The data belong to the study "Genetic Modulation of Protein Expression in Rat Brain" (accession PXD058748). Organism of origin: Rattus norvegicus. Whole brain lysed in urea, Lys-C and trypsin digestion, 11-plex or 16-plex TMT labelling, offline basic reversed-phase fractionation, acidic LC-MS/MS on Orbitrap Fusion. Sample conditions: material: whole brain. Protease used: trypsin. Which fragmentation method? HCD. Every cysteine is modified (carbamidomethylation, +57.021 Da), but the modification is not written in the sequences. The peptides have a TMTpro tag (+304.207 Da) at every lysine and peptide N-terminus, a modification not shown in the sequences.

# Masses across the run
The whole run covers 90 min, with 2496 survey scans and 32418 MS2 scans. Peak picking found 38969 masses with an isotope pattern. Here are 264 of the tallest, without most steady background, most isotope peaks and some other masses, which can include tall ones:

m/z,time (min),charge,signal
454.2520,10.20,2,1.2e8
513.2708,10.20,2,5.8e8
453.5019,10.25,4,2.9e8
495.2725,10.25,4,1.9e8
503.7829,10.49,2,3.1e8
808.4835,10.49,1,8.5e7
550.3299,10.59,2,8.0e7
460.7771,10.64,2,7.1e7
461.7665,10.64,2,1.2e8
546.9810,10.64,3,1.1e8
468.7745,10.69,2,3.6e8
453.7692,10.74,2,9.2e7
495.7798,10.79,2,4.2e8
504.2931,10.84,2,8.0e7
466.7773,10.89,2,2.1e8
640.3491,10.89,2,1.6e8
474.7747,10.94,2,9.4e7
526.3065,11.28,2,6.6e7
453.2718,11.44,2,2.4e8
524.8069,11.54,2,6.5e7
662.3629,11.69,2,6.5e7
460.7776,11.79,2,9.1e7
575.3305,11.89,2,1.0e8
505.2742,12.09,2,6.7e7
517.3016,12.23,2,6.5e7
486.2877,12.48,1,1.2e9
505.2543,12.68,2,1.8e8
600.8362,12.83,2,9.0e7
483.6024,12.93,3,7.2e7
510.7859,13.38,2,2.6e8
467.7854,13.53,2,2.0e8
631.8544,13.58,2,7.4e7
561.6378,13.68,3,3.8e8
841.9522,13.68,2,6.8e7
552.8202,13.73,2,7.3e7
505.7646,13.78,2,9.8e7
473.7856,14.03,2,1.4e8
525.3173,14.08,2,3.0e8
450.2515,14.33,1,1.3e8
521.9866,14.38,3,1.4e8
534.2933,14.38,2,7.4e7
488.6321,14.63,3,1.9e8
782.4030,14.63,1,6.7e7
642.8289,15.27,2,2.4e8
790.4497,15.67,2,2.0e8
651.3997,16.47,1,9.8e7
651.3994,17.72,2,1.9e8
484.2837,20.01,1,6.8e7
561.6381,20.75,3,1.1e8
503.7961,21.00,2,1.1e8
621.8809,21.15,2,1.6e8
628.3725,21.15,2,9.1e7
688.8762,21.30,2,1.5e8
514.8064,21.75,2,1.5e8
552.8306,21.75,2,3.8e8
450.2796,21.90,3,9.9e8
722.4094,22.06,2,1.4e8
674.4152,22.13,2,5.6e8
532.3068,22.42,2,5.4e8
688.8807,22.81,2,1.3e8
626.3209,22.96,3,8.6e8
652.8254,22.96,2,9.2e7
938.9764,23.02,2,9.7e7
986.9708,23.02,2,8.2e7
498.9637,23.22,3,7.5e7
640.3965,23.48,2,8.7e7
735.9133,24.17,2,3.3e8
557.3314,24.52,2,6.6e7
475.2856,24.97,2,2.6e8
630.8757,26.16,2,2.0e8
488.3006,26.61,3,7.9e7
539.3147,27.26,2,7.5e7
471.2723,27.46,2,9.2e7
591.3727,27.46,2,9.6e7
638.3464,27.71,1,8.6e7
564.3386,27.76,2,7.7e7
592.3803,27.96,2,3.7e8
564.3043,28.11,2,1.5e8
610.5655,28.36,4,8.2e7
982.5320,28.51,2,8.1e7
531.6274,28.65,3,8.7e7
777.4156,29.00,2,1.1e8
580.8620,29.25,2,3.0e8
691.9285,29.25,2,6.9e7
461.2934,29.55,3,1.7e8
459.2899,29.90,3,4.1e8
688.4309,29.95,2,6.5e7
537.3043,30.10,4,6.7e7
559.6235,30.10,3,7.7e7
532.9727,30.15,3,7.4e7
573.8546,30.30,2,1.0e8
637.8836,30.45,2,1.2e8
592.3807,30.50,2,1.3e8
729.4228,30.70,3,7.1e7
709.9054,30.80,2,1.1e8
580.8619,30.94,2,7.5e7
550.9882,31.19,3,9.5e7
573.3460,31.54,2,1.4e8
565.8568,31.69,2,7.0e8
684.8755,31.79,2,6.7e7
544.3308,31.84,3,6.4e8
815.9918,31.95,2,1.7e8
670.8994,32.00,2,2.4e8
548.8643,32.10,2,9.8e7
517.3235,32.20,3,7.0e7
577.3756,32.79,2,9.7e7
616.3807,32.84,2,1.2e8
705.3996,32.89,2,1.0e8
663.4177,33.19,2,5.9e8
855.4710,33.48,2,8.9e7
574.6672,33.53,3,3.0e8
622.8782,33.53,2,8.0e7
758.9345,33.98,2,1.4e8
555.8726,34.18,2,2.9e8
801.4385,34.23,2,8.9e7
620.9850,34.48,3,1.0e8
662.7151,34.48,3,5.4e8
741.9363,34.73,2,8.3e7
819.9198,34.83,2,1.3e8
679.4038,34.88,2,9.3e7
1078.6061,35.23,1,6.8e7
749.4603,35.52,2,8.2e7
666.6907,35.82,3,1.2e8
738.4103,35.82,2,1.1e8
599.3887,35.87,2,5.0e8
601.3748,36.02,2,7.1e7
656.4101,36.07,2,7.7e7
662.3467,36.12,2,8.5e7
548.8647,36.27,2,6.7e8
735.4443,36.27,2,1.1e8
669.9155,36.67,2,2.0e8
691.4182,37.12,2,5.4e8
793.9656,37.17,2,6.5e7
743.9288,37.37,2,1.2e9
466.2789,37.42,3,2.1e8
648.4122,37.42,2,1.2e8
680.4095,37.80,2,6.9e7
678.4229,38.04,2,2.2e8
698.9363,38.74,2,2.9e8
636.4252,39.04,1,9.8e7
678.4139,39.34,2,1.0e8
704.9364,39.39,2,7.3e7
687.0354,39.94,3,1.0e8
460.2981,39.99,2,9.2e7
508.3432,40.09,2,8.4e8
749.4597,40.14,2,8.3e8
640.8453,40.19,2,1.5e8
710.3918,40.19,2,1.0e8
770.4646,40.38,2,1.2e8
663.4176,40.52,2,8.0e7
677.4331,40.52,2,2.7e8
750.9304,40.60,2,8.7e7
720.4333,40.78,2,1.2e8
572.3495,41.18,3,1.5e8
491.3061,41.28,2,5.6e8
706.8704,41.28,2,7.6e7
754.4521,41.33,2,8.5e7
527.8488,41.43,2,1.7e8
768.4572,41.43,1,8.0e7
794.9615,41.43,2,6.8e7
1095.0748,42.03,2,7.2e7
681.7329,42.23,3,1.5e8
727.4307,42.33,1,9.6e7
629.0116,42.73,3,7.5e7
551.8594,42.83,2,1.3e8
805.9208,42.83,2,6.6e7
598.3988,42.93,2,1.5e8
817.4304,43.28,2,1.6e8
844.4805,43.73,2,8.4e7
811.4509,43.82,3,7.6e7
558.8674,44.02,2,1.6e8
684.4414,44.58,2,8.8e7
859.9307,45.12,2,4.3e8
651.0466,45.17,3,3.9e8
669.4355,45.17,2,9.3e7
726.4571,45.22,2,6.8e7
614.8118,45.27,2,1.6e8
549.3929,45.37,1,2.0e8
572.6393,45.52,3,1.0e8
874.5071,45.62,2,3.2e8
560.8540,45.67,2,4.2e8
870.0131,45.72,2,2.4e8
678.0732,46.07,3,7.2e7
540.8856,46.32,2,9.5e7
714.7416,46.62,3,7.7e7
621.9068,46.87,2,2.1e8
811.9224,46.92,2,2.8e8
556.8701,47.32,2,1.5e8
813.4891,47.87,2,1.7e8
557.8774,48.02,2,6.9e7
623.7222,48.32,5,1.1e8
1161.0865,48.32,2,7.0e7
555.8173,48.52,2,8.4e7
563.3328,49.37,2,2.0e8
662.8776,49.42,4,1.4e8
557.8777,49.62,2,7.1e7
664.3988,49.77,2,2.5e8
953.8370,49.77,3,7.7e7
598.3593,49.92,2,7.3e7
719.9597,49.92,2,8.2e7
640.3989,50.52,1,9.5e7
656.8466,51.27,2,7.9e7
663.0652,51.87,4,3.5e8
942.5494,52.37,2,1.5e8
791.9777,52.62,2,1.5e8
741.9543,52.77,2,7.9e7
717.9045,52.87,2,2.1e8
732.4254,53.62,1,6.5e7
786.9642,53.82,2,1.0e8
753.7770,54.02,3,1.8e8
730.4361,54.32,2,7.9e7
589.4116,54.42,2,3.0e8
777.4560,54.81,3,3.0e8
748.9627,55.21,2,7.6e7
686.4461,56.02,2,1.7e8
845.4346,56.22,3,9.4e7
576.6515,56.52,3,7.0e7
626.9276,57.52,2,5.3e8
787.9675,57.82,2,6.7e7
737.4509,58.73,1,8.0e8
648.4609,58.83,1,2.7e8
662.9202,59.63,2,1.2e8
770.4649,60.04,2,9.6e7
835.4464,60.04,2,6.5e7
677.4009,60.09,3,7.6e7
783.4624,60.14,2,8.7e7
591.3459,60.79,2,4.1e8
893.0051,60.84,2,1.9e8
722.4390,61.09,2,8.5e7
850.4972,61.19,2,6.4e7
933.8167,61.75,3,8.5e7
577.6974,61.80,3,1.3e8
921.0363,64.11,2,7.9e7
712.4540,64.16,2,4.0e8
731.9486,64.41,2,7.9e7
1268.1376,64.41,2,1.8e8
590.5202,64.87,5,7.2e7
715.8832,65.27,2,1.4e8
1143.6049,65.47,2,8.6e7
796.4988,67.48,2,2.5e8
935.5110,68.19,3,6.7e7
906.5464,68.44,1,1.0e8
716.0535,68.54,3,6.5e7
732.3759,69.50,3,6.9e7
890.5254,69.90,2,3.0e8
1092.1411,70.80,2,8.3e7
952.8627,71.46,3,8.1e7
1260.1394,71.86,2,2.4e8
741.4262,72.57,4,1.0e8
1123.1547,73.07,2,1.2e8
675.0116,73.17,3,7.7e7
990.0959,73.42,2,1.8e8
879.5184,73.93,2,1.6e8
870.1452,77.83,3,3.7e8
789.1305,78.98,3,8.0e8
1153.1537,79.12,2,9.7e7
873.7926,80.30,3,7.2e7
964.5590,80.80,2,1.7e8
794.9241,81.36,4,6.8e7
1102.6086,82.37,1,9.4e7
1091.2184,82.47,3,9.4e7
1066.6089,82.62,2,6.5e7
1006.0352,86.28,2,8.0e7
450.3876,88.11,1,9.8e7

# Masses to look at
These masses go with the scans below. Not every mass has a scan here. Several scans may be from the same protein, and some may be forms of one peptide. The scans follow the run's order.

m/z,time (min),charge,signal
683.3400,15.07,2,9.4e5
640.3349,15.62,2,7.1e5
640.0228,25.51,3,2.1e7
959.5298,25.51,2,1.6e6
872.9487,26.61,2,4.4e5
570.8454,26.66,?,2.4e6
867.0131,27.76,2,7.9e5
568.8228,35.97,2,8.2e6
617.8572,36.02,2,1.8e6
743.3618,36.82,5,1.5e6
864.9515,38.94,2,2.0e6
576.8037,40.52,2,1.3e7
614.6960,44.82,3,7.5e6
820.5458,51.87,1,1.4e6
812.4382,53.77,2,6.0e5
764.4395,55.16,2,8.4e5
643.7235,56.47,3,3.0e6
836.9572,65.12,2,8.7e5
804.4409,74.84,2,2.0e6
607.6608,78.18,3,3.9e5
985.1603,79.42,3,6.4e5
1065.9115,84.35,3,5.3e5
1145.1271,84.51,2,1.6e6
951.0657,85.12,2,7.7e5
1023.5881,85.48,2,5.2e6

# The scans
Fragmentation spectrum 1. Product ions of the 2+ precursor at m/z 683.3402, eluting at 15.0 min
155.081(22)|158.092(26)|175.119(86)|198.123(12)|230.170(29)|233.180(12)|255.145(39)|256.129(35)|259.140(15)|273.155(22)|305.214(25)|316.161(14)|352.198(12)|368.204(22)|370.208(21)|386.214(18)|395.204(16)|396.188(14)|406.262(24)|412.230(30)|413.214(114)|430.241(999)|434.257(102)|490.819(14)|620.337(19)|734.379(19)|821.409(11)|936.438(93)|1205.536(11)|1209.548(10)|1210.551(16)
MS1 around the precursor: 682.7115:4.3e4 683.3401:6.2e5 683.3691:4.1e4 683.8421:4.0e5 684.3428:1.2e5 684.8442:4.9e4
Top hit: EWNSDPGTR (high)
Source protein: Type II inositol 1,4,5-trisphosphate 5-phosphatase (Inpp5b, D4A2N2)
Fragment annotation:
155.081 int PG
158.092 y1-NH3
175.119 y1
256.129 int PGT
259.140 y2-NH3
305.214 cleaved tag
316.161 y3-NH3
406.262 a1
412.230 y4-H2O
413.214 y4-NH3
430.241 y4
434.257 b1
620.337 b2
734.379 b3
821.409 b4
936.438 b5

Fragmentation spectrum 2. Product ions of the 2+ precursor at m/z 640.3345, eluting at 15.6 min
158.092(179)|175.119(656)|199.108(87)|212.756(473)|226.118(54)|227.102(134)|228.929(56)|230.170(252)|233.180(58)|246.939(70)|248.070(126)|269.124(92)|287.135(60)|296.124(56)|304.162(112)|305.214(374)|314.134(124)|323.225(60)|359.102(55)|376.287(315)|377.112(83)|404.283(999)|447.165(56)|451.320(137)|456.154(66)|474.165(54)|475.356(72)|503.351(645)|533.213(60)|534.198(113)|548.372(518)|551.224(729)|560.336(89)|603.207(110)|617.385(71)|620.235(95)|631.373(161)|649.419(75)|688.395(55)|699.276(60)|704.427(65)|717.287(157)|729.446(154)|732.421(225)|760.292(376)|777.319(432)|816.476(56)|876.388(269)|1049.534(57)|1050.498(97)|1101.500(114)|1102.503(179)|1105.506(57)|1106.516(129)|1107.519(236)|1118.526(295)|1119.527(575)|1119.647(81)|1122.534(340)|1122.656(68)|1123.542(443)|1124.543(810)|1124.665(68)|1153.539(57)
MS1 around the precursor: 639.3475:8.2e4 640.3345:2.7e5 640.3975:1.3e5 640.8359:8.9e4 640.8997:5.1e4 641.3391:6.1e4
Top hit: VVPESCER (high)
Source protein: Peptidyl-prolyl cis-trans isomerase FKBP9 (Fkbp9, Q66H94)
Fragment annotation:
158.092 y1-NH3
175.119 y1
199.108 int PE-CO
227.102 int PE
248.070 int SC
287.135 y2-NH3
296.124 int PES-H2O
304.162 y2
305.214 cleaved tag
314.134 int PES
359.102 int ESC-H2O
376.287 a1
377.112 int ESC
404.283 b1
447.165 y3-NH3
474.165 int PESC
475.356 a2
503.351 b2
533.213 y4-H2O
534.198 y4-NH3
551.224 y4
603.207 int PESCE
729.446 b4
760.292 y6-NH3
777.319 y6
816.476 b5
876.388 y7

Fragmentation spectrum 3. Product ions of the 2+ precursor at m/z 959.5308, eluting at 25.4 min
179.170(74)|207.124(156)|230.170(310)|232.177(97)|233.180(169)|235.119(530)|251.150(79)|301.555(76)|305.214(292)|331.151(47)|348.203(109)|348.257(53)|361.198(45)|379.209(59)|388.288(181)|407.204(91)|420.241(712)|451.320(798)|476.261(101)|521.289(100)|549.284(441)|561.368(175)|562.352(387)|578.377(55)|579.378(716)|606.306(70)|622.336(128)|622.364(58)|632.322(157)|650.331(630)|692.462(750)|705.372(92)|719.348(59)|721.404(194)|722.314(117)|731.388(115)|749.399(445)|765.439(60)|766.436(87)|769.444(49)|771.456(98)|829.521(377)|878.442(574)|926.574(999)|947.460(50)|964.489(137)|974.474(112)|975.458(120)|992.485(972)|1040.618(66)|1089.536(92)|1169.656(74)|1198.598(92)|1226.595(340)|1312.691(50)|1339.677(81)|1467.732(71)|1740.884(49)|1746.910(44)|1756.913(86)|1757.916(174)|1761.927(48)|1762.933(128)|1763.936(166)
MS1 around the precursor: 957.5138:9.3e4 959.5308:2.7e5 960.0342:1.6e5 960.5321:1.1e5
Top hit: DETVENPHLQK (high)
Source protein: Protein SCAI (Scai, A0A8I6GB80)
Fragment annotation:
207.124 int PH-CO
235.119 int PH
251.150 int HL
305.214 cleaved tag
348.203 int PHL
379.209 int HLQ
420.241 b1
451.320 y1
476.261 int PHLQ
521.289 a2
549.284 b2
561.368 y2-H2O
562.352 y2-NH3
579.378 y2
622.336 a3
632.322 b3-H2O
650.331 b3
692.462 y3
721.404 a4
731.388 b4-H2O
749.399 b4
829.521 y4
878.442 b5
926.574 y5
964.489 a6
974.474 b6-H2O
975.458 b6-NH3
992.485 b6
1040.618 y6
1089.536 b7
1169.656 y7
1198.598 a8
1226.595 b8
1339.677 b9
1467.732 b10

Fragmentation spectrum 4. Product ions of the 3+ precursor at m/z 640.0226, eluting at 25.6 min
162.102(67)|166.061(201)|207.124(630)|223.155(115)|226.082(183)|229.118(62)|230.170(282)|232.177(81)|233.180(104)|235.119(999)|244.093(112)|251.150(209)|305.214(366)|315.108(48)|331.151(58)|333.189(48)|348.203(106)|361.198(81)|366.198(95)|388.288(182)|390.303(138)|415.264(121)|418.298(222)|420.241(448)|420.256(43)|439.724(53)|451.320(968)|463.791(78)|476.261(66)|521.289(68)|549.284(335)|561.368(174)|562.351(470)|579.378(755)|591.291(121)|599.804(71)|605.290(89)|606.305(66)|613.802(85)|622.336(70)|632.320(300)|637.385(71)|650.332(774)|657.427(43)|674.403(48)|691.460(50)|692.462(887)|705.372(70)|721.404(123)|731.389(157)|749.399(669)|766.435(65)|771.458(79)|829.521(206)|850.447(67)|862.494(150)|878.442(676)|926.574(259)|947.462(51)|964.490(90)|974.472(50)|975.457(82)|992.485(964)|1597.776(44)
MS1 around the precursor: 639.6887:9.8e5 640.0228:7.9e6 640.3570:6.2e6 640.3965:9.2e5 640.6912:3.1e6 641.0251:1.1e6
Same neutral mass as scan 3, at another charge and at about the same time. Shared peaks include scan 3's b4, b5, b6, y1, y2, y3, y4 and y5.
Top hit: DETVENPHLQK (high)
Source protein: Protein SCAI (Scai, A0A8I6GB80)
Fragment annotation:
207.124 int PH-CO
223.155 int HL-CO
226.082 int EN-H2O
229.118 int VE
235.119 int PH
244.093 int EN
251.150 int HL
305.214 cleaved tag
348.203 int PHL
415.264 y4++
420.241 b1
451.320 y1
463.791 y5++
476.261 int PHLQ
521.289 a2
549.284 b2
561.368 y2-H2O
562.351 y2-NH3
579.378 y2
605.290 b8-NH3++
613.802 b8++
622.336 a3
632.320 b3-H2O
650.332 b3
692.462 y3
721.404 a4
731.389 b4-H2O
749.399 b4
829.521 y4
850.447 a5
878.442 b5
926.574 y5
964.490 a6
974.472 b6-H2O
975.457 b6-NH3
992.485 b6

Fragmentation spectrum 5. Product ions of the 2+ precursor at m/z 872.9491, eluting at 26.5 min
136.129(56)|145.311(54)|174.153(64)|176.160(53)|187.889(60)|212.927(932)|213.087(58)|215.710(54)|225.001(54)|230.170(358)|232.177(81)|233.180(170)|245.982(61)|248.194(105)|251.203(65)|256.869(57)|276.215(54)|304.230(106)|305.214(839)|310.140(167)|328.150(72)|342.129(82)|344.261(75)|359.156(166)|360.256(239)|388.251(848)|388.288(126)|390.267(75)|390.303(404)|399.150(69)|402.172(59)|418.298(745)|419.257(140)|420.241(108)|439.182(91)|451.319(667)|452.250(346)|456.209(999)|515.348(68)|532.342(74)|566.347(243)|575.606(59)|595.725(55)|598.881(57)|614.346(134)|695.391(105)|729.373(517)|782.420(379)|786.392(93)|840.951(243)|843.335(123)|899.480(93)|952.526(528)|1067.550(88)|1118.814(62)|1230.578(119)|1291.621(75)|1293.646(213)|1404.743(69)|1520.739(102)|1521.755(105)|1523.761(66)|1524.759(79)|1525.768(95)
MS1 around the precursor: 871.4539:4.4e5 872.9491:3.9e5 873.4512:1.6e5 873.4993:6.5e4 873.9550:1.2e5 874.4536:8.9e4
Top hit: M(+15.99)PEDGLSEDK (high)
Source protein: Non-muscle caldesmon (Cald1, Q62736)
Fragment annotation:
305.214 cleaved tag
342.129 int PED
399.150 int PEDG
451.319 y1
452.250 b1
566.347 y2
614.346 b3-CH4SO
695.391 y3
729.373 b4-CH4SO
782.420 y4
786.392 b5-CH4SO
840.951 precursor-CH4SO++
899.480 b6-CH4SO
952.526 y6
1067.550 y7
1230.578 b9-CH4SO
1293.646 y9

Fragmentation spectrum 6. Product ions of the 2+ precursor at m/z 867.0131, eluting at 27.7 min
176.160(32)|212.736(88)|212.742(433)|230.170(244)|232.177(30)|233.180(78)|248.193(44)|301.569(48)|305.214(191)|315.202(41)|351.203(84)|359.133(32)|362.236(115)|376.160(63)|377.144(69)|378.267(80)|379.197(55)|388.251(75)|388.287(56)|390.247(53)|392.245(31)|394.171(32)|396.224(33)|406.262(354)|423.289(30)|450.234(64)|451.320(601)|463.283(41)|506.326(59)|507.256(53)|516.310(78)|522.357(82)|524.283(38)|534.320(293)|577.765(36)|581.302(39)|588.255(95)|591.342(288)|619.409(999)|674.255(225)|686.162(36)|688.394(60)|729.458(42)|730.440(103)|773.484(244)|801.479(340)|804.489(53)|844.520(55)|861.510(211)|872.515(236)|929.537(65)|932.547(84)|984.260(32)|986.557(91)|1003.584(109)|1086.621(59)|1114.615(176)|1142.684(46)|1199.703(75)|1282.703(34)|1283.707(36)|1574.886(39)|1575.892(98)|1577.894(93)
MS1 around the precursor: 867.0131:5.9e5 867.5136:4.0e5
Top hit: TQGPLAGGQPAK (high)
Source protein: Nischarin (Nisch, Q4G017)
Fragment annotation:
305.214 cleaved tag
378.267 a1
396.224 int QGPL
406.262 b1
451.320 y1
506.326 a2
516.310 b2-H2O
522.357 y2
524.283 int PLAGGQ
534.320 b2
591.342 b3
619.409 y3
688.394 b4
729.458 y4-H2O
730.440 y4-NH3
773.484 a5
801.479 b5
804.489 y5
844.520 a6
861.510 y6
872.515 b6
929.537 b7
932.547 y7
986.557 b8
1086.621 a9
1114.615 b9
1142.684 y9
1199.703 y10
1282.703 b11
1283.707 b11 M+1

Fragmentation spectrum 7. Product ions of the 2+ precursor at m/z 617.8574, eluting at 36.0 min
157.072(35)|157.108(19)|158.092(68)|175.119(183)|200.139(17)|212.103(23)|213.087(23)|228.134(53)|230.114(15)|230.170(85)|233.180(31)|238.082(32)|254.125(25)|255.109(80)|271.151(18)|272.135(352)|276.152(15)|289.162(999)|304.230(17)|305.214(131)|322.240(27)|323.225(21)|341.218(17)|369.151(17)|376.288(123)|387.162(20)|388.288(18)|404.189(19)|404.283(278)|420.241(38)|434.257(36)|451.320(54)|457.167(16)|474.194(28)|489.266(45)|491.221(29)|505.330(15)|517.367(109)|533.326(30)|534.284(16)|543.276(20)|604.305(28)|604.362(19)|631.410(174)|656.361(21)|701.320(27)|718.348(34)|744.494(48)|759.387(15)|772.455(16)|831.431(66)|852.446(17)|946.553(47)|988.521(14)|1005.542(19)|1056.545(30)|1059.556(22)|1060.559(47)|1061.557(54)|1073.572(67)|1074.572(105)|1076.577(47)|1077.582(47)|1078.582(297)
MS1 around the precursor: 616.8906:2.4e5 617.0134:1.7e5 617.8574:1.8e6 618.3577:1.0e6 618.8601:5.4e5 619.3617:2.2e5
Top hit: VLNLSDNR (low) / VINLSDNR (low)
These differ only by I and L, which have the same mass.
Source protein: Leucine-rich repeat-containing protein 7 (Lrrc7, P70587)
Fragment annotation for the first candidate:
157.108 y1-H2O
158.092 y1-NH3
175.119 y1
200.139 int LN-CO
228.134 int LN
271.151 y2-H2O
272.135 y2-NH3
289.162 y2
305.214 cleaved tag
341.218 int LNL
376.288 a1
387.162 y3-NH3
404.189 y3
404.283 b1
474.194 y4-NH3
491.221 y4
517.367 b2
604.305 y5
631.410 b3
701.320 y6-NH3
718.348 y6
744.494 b4
831.431 y7
946.553 b6

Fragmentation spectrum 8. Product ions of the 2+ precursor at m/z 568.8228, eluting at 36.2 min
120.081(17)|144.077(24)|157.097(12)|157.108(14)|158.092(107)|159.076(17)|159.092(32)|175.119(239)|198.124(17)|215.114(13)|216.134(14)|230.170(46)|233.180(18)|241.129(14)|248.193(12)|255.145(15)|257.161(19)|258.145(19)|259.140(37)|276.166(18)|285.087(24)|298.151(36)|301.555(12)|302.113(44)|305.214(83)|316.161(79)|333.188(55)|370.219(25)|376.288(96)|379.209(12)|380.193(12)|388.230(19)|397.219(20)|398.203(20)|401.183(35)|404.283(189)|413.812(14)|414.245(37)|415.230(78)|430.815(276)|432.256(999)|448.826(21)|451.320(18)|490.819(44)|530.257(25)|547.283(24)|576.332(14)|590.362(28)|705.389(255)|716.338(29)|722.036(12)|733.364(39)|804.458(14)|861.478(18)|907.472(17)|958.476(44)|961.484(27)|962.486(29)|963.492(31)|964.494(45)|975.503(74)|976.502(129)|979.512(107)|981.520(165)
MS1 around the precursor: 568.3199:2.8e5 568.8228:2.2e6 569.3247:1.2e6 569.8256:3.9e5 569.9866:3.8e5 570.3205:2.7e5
Top hit: VWDVGTR (high)
Source protein: Superkiller complex protein 8 (Skic8, Q4V7A0)
Fragment annotation:
157.097 int VG
157.108 y1-H2O
158.092 y1-NH3
159.076 int GT
159.092 imm W
175.119 y1
258.145 int VGT
259.140 y2-NH3
276.166 y2
302.113 int WD
305.214 cleaved tag
316.161 y3-NH3
333.188 y3
376.288 a1
401.183 int WDV
404.283 b1
414.245 y4-H2O
415.230 y4-NH3
432.256 y4
530.257 y5-NH3
547.283 y5
590.362 b2
705.389 b3
716.338 y6-NH3
733.364 y6
804.458 b4
861.478 b5

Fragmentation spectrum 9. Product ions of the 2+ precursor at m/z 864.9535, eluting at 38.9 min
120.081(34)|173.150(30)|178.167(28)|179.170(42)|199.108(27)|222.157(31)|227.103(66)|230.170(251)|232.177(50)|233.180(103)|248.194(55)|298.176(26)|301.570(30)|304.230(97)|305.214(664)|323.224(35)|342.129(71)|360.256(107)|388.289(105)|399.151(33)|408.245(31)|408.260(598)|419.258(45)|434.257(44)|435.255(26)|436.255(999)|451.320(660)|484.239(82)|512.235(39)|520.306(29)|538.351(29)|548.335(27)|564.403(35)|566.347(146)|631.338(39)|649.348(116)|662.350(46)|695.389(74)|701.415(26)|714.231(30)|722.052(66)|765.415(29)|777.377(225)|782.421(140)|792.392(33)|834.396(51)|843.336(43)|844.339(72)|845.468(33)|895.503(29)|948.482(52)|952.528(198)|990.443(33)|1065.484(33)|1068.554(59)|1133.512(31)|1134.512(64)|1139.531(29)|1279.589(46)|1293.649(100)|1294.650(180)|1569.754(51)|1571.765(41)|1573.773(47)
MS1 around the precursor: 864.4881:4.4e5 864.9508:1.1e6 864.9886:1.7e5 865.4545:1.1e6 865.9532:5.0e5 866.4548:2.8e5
Compared with scan 5, the neutral mass is about 15.99 Da lighter. Recurring here: scan 5's y1, y2, y3, y4, y6 and y9. Moved by the same mass: that scan's b1 to 436.255.
Top hit: MPEDGLSEDK (high)
Source protein: Non-muscle caldesmon (Cald1, Q62736)
Fragment annotation:
199.108 int PE-CO
227.103 int PE
305.214 cleaved tag
342.129 int PED
399.151 int PEDG
408.260 a1
436.255 b1
451.320 y1
512.235 int PEDGL
548.335 y2-H2O
566.347 y2
662.350 b3
695.389 y3
777.377 b4
782.421 y4
834.396 b5
895.503 y5
952.528 y6
1293.649 y9

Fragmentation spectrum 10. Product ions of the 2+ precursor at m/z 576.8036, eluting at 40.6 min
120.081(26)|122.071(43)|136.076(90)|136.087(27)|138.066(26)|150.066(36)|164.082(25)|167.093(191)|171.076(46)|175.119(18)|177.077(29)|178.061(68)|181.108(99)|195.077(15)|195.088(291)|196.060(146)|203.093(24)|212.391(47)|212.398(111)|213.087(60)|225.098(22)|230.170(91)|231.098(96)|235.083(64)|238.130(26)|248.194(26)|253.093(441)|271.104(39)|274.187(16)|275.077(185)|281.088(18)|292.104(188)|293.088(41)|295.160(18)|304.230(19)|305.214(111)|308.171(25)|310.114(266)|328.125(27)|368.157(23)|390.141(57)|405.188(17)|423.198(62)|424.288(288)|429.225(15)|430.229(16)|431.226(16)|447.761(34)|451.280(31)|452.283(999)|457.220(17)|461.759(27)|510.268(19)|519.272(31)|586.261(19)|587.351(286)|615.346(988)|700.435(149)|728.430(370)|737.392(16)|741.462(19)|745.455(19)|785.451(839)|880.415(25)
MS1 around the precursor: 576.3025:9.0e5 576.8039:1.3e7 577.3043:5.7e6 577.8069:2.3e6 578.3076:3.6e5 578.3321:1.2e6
Top hit: FYIGHDP (low)
Source protein: NADH dehydrogenase [ubiquinone] 1 alpha subcomplex subunit 6 (Ndufa6, D4A3V2), if the peptide is right
Fragment annotation:
120.081 imm F
136.076 imm Y
167.093 int GH-CO
195.088 int GH
213.087 y2-H2O
225.098 int HD-CO
231.098 y2
253.093 int HD
305.214 cleaved tag
308.171 int IGH
310.114 int GHD
368.157 y3
423.198 int IGHD
424.288 a1
452.283 b1
461.759 b5++
510.268 b6-H2O++
519.272 b6++
587.351 a2
615.346 b2
700.435 a3
728.430 b3
785.451 b4

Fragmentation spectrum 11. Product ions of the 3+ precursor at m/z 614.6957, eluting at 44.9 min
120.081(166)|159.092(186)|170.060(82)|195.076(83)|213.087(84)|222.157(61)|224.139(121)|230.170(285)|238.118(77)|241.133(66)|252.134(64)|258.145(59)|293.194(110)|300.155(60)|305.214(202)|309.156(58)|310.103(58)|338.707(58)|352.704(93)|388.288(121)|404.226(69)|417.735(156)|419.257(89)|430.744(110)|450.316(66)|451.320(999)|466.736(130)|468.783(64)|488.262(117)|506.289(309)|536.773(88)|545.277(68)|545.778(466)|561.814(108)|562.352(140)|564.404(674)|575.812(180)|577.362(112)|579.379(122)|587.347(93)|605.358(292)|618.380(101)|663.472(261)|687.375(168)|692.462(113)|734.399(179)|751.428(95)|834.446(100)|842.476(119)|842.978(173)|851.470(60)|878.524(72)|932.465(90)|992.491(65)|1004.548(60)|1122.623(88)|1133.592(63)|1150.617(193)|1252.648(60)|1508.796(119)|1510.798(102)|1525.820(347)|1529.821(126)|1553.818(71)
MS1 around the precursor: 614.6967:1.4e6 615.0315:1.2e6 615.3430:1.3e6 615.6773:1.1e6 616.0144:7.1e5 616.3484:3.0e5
Top hit: RNEFLGELQK (high)
Source protein: Septin-11 (Septin11, B3GNI6)
Fragment annotation:
120.081 imm F
300.155 int LGE
305.214 cleaved tag
352.704 b3++
451.320 y1
562.352 y2-NH3
575.812 b7++
579.379 y2
687.375 b3-NH3
692.462 y3
834.446 b4-NH3
851.470 b4
878.524 y5
1004.548 b6-NH3
1122.623 a7
1133.592 b7-NH3
1150.617 b7

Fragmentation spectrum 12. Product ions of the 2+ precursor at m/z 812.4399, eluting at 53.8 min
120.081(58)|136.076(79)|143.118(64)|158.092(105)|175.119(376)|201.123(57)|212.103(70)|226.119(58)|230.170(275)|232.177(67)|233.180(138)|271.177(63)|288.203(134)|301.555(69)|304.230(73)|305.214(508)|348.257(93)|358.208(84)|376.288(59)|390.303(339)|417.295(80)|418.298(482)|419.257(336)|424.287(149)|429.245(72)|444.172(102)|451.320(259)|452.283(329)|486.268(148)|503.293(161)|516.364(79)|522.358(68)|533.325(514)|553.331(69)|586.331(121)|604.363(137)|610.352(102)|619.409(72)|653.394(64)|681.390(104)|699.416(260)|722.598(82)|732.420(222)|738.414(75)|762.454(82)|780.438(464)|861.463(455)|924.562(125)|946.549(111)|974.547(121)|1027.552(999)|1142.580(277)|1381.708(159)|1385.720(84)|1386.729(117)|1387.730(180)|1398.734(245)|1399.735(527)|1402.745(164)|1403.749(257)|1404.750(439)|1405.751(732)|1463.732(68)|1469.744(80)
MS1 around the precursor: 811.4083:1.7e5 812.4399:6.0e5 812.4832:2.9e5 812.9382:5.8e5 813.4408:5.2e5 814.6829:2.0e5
Top hit: IDAQEIM(+15.99)QSLR (high)
Source protein: Mitochondrial adenyl nucleotide antiporter SLC25A25 (Slc25a25, Q8K3P6)
Fragment annotation:
158.092 y1-NH3
175.119 y1
271.177 y2-NH3
288.203 y2
305.214 cleaved tag
358.208 y3-NH3
390.303 a1
418.298 b1
444.172 int DAQE
486.268 y4-NH3
503.293 y4
533.325 b2
586.331 y5-CH4SO
604.363 b3
699.416 y6-CH4SO
732.420 b4
780.438 precursor-CH4SO++
861.463 b5
946.549 a6
974.547 b6
1027.552 y9-CH4SO
1142.580 y10-CH4SO

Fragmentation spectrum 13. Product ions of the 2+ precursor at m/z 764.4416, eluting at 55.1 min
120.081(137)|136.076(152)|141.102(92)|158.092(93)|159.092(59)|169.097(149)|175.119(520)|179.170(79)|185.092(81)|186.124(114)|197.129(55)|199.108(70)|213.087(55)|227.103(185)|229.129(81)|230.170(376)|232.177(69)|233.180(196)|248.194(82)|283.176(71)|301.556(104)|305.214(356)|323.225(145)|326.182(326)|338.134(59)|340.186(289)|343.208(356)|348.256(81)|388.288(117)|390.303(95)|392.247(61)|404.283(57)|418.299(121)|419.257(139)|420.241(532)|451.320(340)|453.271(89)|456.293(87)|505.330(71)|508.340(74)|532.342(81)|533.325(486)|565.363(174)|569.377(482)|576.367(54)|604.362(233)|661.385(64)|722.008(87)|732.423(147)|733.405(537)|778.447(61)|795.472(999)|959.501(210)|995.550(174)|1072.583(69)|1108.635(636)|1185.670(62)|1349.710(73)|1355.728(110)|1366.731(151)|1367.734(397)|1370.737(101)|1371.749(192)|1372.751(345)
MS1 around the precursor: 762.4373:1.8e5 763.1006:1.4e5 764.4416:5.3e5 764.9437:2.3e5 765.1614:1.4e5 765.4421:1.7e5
Top hit: DLAEPELLPAR (high)
Source protein: Zinc finger, HIT-type containing 2 (Znhit2, F7FG21)
Fragment annotation:
141.102 int PA-CO
158.092 y1-NH3
169.097 int PA
175.119 y1
199.108 int EP-CO
227.103 int EP
229.129 y2-NH3
305.214 cleaved tag
326.182 y3-NH3
340.186 int PEL
343.208 y3
392.247 a1
420.241 b1
453.271 int PELL
456.293 y4
505.330 a2
533.325 b2
569.377 y5
576.367 a3
604.362 b3
733.405 b4
778.447 y7-NH3
795.472 y7
959.501 b6
995.550 y9
1072.583 b7
1108.635 y10
1185.670 b8

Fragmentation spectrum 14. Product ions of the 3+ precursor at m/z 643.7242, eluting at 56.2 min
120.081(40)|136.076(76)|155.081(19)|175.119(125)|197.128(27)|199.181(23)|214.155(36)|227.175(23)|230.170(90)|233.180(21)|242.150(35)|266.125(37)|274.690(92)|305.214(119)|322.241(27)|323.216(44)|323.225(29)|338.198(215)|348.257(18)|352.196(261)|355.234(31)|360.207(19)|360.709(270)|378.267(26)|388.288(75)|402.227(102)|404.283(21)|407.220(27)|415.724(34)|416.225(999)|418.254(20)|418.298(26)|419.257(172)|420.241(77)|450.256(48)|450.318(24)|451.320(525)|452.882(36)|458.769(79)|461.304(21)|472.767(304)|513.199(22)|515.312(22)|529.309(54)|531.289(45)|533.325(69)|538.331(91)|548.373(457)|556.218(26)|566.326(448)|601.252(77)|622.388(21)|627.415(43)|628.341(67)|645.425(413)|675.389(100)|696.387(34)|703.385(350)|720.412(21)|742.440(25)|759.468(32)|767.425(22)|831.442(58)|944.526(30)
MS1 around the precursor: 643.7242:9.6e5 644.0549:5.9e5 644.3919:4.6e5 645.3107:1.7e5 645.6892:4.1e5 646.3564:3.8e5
Top hit: NFHQLLLNPPK (high)
Source protein: Protein phosphatase 6, regulatory subunit 2 (Ppp6r2, A0A0G2JV49)
Fragment annotation:
120.081 imm F
199.181 int LL-CO
214.155 int QL-CO
227.175 int LL
242.150 int QL
266.125 int HQ
274.690 y2++
305.214 cleaved tag
323.216 y3++
352.196 b3++
355.234 int QLL
407.220 b4-H2O++
416.225 b4++
419.257 b1
451.320 y1
472.767 b5++
529.309 b6++
538.331 a2
548.373 y2
566.326 b2
627.415 y3-H2O
645.425 y3
675.389 a3
703.385 b3
742.440 y4-NH3
759.468 y4
831.442 b4
944.526 b5

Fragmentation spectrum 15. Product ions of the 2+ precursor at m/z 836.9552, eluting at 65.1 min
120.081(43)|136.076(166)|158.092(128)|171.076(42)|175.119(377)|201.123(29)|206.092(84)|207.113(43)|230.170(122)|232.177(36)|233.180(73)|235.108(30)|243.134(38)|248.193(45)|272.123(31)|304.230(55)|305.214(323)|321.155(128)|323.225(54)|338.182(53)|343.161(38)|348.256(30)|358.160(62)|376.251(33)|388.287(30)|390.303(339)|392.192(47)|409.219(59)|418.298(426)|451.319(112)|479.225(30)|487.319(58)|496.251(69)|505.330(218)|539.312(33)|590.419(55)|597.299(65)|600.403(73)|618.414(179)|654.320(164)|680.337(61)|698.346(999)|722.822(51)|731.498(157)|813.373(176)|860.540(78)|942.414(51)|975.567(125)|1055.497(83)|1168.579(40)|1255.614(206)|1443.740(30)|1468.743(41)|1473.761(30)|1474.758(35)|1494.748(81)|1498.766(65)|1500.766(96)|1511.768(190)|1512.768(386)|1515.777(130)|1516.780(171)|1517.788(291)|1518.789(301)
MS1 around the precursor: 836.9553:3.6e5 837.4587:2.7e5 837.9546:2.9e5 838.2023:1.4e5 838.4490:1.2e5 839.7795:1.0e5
Top hit: ISLLEDTTSAYR (high)
Source protein: Spectrin repeat containing nuclear envelope protein 1 (Syne1, A0ABK0LEP2)
Fragment annotation:
136.076 imm Y
158.092 y1-NH3
175.119 y1
201.123 int SL
207.113 int AY-CO
235.108 int AY
243.134 int LE
305.214 cleaved tag
321.155 y2-NH3
338.182 y2
358.160 int LED
390.303 a1
392.192 y3-NH3
409.219 y3
418.298 b1
479.225 y4-NH3
487.319 b2-H2O
496.251 y4
505.330 b2
590.419 a3
597.299 y5
600.403 b3-H2O
618.414 b3
680.337 y6-H2O
698.346 y6
731.498 b4
813.373 y7
860.540 b5
942.414 y8
975.567 b6
1055.497 y9
1168.579 y10
1255.614 y11

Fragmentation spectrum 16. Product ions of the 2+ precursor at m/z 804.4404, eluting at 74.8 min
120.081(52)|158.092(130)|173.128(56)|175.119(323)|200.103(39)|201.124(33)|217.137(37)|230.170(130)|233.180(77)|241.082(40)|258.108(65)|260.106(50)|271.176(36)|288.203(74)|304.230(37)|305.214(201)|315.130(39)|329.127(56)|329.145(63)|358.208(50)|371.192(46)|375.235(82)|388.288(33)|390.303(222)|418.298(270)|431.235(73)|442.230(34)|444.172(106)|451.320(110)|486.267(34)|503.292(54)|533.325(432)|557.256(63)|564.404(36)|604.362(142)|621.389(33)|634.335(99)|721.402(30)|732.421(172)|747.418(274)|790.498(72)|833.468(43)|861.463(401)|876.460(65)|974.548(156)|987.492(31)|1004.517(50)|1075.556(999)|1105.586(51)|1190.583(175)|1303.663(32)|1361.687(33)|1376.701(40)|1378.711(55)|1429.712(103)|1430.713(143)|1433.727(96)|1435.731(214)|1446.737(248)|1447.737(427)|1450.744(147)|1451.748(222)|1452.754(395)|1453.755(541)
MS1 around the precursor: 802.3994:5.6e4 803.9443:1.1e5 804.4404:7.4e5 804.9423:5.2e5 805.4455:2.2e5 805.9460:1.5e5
Relative to scan 12, the neutral mass is about 16.00 Da lighter. Recurring here: that scan's b2, b3, b4, b5, b6, y1, y2 and y4.
Top hit: IDAQEIMQSLR (high)
Source protein: Mitochondrial adenyl nucleotide antiporter SLC25A25 (Slc25a25, Q8K3P6)
Fragment annotation:
158.092 y1-NH3
173.128 int SL-CO
175.119 y1
200.103 int AQ
201.124 int SL
258.108 int QE
260.106 int MQ
271.176 y2-NH3
288.203 y2
305.214 cleaved tag
315.130 int DAQ
329.145 int AQE
358.208 y3-NH3
371.192 int QEI
375.235 y3
390.303 a1
418.298 b1
442.230 int AQEI
444.172 int DAQE
486.267 y4-NH3
503.292 y4
533.325 b2
604.362 b3
634.335 y5
732.421 b4
747.418 y6
833.468 a5
861.463 b5
876.460 y7
974.548 b6
987.492 y8-NH3
1004.517 y8
1075.556 y9
1105.586 b7
1190.583 y10
1303.663 b9-NH3

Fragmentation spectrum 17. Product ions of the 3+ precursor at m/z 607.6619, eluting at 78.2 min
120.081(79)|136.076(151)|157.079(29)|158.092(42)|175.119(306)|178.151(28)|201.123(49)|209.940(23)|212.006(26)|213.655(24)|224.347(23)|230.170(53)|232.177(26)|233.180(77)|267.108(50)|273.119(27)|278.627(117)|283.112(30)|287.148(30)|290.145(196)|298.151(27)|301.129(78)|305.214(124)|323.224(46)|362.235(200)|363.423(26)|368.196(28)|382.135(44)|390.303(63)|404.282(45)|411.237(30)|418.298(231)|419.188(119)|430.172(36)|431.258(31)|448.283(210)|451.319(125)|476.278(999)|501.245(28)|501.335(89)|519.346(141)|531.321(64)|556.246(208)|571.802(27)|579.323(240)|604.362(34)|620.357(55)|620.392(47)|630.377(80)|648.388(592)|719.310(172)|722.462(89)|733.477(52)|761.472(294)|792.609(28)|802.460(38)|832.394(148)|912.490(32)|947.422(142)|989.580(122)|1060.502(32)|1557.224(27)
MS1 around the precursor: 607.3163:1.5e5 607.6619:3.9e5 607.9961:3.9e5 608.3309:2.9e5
Top hit: LTELLDLYHEDR (high)
Source protein: Vir like m6A methyltransferase associated (Virma, D3ZKC9)
Fragment annotation:
136.076 imm Y
158.092 y1-NH3
175.119 y1
267.108 int HE
273.119 y2-NH3
278.627 y4++
290.145 y2
301.129 int YH
305.214 cleaved tag
382.135 int HED
390.303 a1
418.298 b1
419.188 y3
430.172 int YHE
501.335 b2-H2O
519.346 b2
556.246 y4
620.392 a3
630.377 b3-H2O
648.388 b3
719.310 y5
733.477 a4
761.472 b4
832.394 y6
947.422 y7
989.580 b6
1060.502 y8

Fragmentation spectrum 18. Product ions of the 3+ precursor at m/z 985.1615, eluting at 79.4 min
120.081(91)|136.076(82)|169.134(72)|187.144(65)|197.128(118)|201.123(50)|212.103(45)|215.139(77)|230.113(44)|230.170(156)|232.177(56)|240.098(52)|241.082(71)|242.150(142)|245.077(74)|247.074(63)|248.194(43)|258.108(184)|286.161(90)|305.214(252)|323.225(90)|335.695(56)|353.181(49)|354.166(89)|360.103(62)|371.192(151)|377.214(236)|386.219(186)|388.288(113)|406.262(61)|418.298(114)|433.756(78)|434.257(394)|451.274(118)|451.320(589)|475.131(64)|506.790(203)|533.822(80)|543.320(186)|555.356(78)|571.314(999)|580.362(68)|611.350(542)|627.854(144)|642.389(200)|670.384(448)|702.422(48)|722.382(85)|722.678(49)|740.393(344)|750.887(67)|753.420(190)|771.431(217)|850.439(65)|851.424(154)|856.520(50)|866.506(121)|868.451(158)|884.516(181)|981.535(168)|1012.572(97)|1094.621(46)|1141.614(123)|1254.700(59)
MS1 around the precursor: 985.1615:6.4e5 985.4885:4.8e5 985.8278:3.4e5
Top hit: EHVTLQELMDEDDILQECK (high)
Source protein: Protein phosphatase 6, regulatory subunit 2 (Ppp6r2, A0A0G2JV49)
Fragment annotation:
187.144 int TL-CO
197.128 int TL-H2O
201.123 int VT
215.139 int TL
230.113 int QE-CO
240.098 int QE-H2O
242.150 int LQ
245.077 int DE
247.074 int MD
258.108 int QE
286.161 b2++
305.214 cleaved tag
335.695 b3++
353.181 int LQE-H2O
360.103 int DED
371.192 int LQE
377.214 b4-H2O++
386.219 b4++
406.262 a1
433.756 b5-H2O++
434.257 b1
451.320 y1
475.131 int DEDD
506.790 b6++
543.320 a2
571.314 b2
611.350 y2
627.854 b8++
642.389 a3
670.384 b3
722.382 y3-H2O
740.393 y3
750.887 b10++
753.420 b4-H2O
771.431 b4
850.439 y4-H2O
851.424 y4-NH3
856.520 a5
866.506 b5-H2O
868.451 y4
884.516 b5
981.535 y5
1012.572 b6
1094.621 y6
1141.614 b7
1254.700 b8

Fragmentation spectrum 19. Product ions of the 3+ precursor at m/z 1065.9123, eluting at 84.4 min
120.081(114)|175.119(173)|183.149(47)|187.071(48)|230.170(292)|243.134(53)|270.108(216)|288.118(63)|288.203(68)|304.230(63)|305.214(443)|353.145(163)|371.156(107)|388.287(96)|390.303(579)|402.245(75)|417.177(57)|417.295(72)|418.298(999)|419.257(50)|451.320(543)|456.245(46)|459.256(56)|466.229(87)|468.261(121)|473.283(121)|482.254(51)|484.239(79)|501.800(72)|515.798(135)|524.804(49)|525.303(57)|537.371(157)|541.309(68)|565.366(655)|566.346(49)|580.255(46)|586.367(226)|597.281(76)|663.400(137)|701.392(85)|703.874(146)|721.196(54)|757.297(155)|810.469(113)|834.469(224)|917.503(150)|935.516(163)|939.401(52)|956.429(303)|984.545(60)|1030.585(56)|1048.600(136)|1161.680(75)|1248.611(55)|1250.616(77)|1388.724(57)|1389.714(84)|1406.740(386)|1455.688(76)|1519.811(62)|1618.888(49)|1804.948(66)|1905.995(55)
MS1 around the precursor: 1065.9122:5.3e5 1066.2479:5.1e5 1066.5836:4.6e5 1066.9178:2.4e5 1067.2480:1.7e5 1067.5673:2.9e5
Top hit: IFPGDTILETGEVIPPMRDFPDK (high)
Source protein: NADH dehydrogenase [ubiquinone] 1 beta subcomplex subunit 6 (Ndufb6, A6IIR1)
Fragment annotation:
120.081 imm F
187.071 int GE
243.134 int LE
270.108 int PGD
288.118 int ETG
305.214 cleaved tag
371.156 int PGDT
390.303 a1
417.177 int FPGD
418.298 b1
451.320 y1
482.254 int PPMR
484.239 int PGDTI
537.371 a2
565.366 b2
566.346 y2
597.281 int PPMRD
663.400 y3
703.874 y9++
810.469 y4
834.469 b5
917.503 b6-H2O
935.516 b6
1030.585 b7-H2O
1048.600 b7
1161.680 b8
1388.724 y9-H2O
1389.714 y22++
1406.740 y9
1519.811 y10
1618.888 y11
1804.948 y13
1905.995 y14

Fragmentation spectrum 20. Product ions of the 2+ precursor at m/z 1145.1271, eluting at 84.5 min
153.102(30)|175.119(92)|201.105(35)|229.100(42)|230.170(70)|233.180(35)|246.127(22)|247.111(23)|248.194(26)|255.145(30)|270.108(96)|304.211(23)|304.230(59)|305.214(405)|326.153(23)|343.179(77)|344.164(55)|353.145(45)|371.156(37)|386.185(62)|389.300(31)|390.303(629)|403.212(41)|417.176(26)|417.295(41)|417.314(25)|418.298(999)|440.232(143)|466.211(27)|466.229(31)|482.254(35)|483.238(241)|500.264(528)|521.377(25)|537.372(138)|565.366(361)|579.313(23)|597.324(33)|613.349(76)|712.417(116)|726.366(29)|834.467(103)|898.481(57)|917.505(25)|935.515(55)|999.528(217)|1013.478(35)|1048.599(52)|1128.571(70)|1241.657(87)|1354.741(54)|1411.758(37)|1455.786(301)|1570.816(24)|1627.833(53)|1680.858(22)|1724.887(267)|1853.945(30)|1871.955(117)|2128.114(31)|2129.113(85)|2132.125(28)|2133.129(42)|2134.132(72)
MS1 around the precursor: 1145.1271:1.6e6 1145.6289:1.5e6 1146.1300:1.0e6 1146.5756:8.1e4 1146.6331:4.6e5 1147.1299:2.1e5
Relative to scan 19, the neutral mass is about 906.48 Da lighter. Recurring here: scan 19's b1, b2, b5, b6 and b7. Shifted by that mass: scan 19's y9 to 500.264 (y4 here), y10 to 613.349 (y5 here), y11 to 712.417 (y6 here), y13 to 898.481 (y8 here), y14 to 999.528 (y9 here).
Top hit: IFPGDTILETGEVIPPMR (high)
Source protein: NADH dehydrogenase [ubiquinone] 1 beta subcomplex subunit 6 (Ndufb6, A6IIR1)
Fragment annotation:
175.119 y1
201.105 int PM-CO
229.100 int PM
270.108 int PGD
305.214 cleaved tag
326.153 int PPM
371.156 int PGDT
386.185 y3-NH3
390.303 a1
403.212 y3
417.176 int FPGD
418.298 b1
482.254 y4-H2O
483.238 y4-NH3
500.264 y4
537.372 a2
565.366 b2
597.324 int PGDTIL
613.349 y5
712.417 y6
834.467 b5
898.481 y8
917.505 b6-H2O
935.515 b6
999.528 y9
1048.599 b7
1128.571 y10
1241.657 y11
1354.741 y12
1455.786 y13
1570.816 y14
1627.833 y15
1724.887 y16
1853.945 y17-H2O
1871.955 y17

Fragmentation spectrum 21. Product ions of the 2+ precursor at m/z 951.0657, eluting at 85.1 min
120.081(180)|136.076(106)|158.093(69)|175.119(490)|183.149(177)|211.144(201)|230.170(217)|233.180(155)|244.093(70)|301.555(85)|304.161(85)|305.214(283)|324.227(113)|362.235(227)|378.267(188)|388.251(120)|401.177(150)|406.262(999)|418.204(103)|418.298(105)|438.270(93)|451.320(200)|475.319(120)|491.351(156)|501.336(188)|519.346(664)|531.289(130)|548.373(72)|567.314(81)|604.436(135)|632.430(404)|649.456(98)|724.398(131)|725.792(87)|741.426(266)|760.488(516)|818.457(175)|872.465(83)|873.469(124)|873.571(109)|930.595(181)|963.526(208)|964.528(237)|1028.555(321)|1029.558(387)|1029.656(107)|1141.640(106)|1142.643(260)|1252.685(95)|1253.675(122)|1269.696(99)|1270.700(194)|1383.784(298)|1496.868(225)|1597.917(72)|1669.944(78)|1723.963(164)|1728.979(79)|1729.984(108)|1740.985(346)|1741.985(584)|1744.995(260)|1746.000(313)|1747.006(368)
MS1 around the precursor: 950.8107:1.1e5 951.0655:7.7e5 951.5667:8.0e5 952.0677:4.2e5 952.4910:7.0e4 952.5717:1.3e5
Top hit: TLLQIGVMPLLNER (high)
Source protein: Phospholipid transfer protein (Pltp, E9PSP1)
Fragment annotation:
158.093 y1-NH3
175.119 y1
183.149 int PL-CO
211.144 int PL
244.093 int NE
304.161 y2
305.214 cleaved tag
324.227 int PLL
378.267 a1
401.177 y3-NH3
406.262 b1
418.204 y3
438.270 int PLLN
491.351 a2
501.336 b2-H2O
519.346 b2
531.289 y4
567.314 int PLLNE
604.436 a3
632.430 b3
724.398 y6-NH3
741.426 y6
760.488 b4
872.465 y7
873.571 b5
930.595 b6
1028.555 y9
1029.558 y9 M+1
1029.656 b7
1141.640 y10
1269.696 y11

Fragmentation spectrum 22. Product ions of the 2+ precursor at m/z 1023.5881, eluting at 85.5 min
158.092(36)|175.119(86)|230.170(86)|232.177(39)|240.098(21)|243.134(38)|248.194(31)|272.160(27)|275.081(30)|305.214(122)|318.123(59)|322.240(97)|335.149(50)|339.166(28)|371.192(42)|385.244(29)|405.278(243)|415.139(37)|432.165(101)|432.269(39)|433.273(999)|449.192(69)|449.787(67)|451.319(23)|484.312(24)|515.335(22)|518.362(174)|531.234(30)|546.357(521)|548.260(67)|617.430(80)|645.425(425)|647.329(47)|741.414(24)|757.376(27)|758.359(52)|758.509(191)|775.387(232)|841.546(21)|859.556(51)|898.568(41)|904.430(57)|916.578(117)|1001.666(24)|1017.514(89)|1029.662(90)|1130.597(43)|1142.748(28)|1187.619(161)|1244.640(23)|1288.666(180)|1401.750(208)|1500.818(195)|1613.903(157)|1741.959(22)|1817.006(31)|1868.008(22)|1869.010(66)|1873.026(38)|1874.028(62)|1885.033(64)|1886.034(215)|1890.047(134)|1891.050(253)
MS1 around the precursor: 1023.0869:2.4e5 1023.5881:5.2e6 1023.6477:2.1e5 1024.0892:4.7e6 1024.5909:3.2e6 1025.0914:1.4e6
Top hit: QIVLTGILEQVVNCR (high)
Source protein: Vacuolar protein sorting-associated protein 35 (Vps35, A0A8I6AI89)
Fragment annotation:
158.092 y1-NH3
175.119 y1
243.134 int LE
272.160 int LTG
275.081 int NC
305.214 cleaved tag
318.123 y2-NH3
335.149 y2
371.192 int LEQ
385.244 int LTGI
405.278 a1
432.165 y3-NH3
433.273 b1
449.192 y3
518.362 a2
531.234 y4-NH3
546.357 b2
548.260 y4
617.430 a3
645.425 b3
647.329 y5
758.359 y6-NH3
758.509 b4
775.387 y6
841.546 b5-H2O
859.556 b5
898.568 b6-H2O
904.430 y7
916.578 b6
1001.666 a7
1017.514 y8
1029.662 b7
1130.597 y9
1142.748 b8
1187.619 y10
1288.666 y11
1401.750 y12
1500.818 y13
1613.903 y14

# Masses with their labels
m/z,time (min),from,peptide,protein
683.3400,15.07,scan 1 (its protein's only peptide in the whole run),EWNSDPGTR,Inpp5b (rests on one peptide)
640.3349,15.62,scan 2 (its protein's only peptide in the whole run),VVPESCER,Fkbp9 (rests on one peptide)
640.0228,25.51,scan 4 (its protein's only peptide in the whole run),DETVENPHLQK,Scai (rests on one peptide)
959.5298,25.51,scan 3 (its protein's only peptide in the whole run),DETVENPHLQK,Scai (rests on one peptide)
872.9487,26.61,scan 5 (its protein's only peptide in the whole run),M(+15.99)PEDGLSEDK,Cald1 (rests on one peptide)
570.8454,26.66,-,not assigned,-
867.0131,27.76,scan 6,TQGPLAGGQPAK,Nisch
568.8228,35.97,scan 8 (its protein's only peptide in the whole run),VWDVGTR,Skic8 (rests on one peptide)
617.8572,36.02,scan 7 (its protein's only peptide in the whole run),VLNLSDNR (I or L uncertain),Lrrc7 (rests on one peptide)
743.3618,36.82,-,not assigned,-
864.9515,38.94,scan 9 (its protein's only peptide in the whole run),MPEDGLSEDK,Cald1 (rests on one peptide)
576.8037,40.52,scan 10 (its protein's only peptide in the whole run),FYIGHDP (uncertain),"Ndufa6, if the peptide is right (rests on one peptide)"
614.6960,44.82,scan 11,RNEFLGELQK,Septin11
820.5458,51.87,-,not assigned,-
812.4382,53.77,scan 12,IDAQEIM(+15.99)QSLR,Slc25a25
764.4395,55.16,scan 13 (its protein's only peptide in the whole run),DLAEPELLPAR,Znhit2 (rests on one peptide)
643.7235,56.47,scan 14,NFHQLLLNPPK,Ppp6r2
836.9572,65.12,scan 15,ISLLEDTTSAYR,Syne1
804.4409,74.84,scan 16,IDAQEIMQSLR,Slc25a25
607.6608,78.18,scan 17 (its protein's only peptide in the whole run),LTELLDLYHEDR,Virma (rests on one peptide)
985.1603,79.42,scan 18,EHVTLQELMDEDDILQECK,Ppp6r2
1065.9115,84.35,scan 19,IFPGDTILETGEVIPPMRDFPDK,Ndufb6
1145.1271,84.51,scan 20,IFPGDTILETGEVIPPMR,Ndufb6
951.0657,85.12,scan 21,TLLQIGVMPLLNER,Pltp
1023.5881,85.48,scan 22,QIVLTGILEQVVNCR,Vps35

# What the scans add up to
- Scans 14 and 18: 2 peptides of Protein phosphatase 6, regulatory subunit 2 (Ppp6r2, A0A0G2JV49). These scans cover residues 20-38 and 314-324 of its 949 residues.
- Scans 19 and 20: 2 peptides of NADH dehydrogenase [ubiquinone] 1 beta subcomplex subunit 6 (Ndufb6, A6IIR1). These scans cover residues 104-126 of its 128 residues.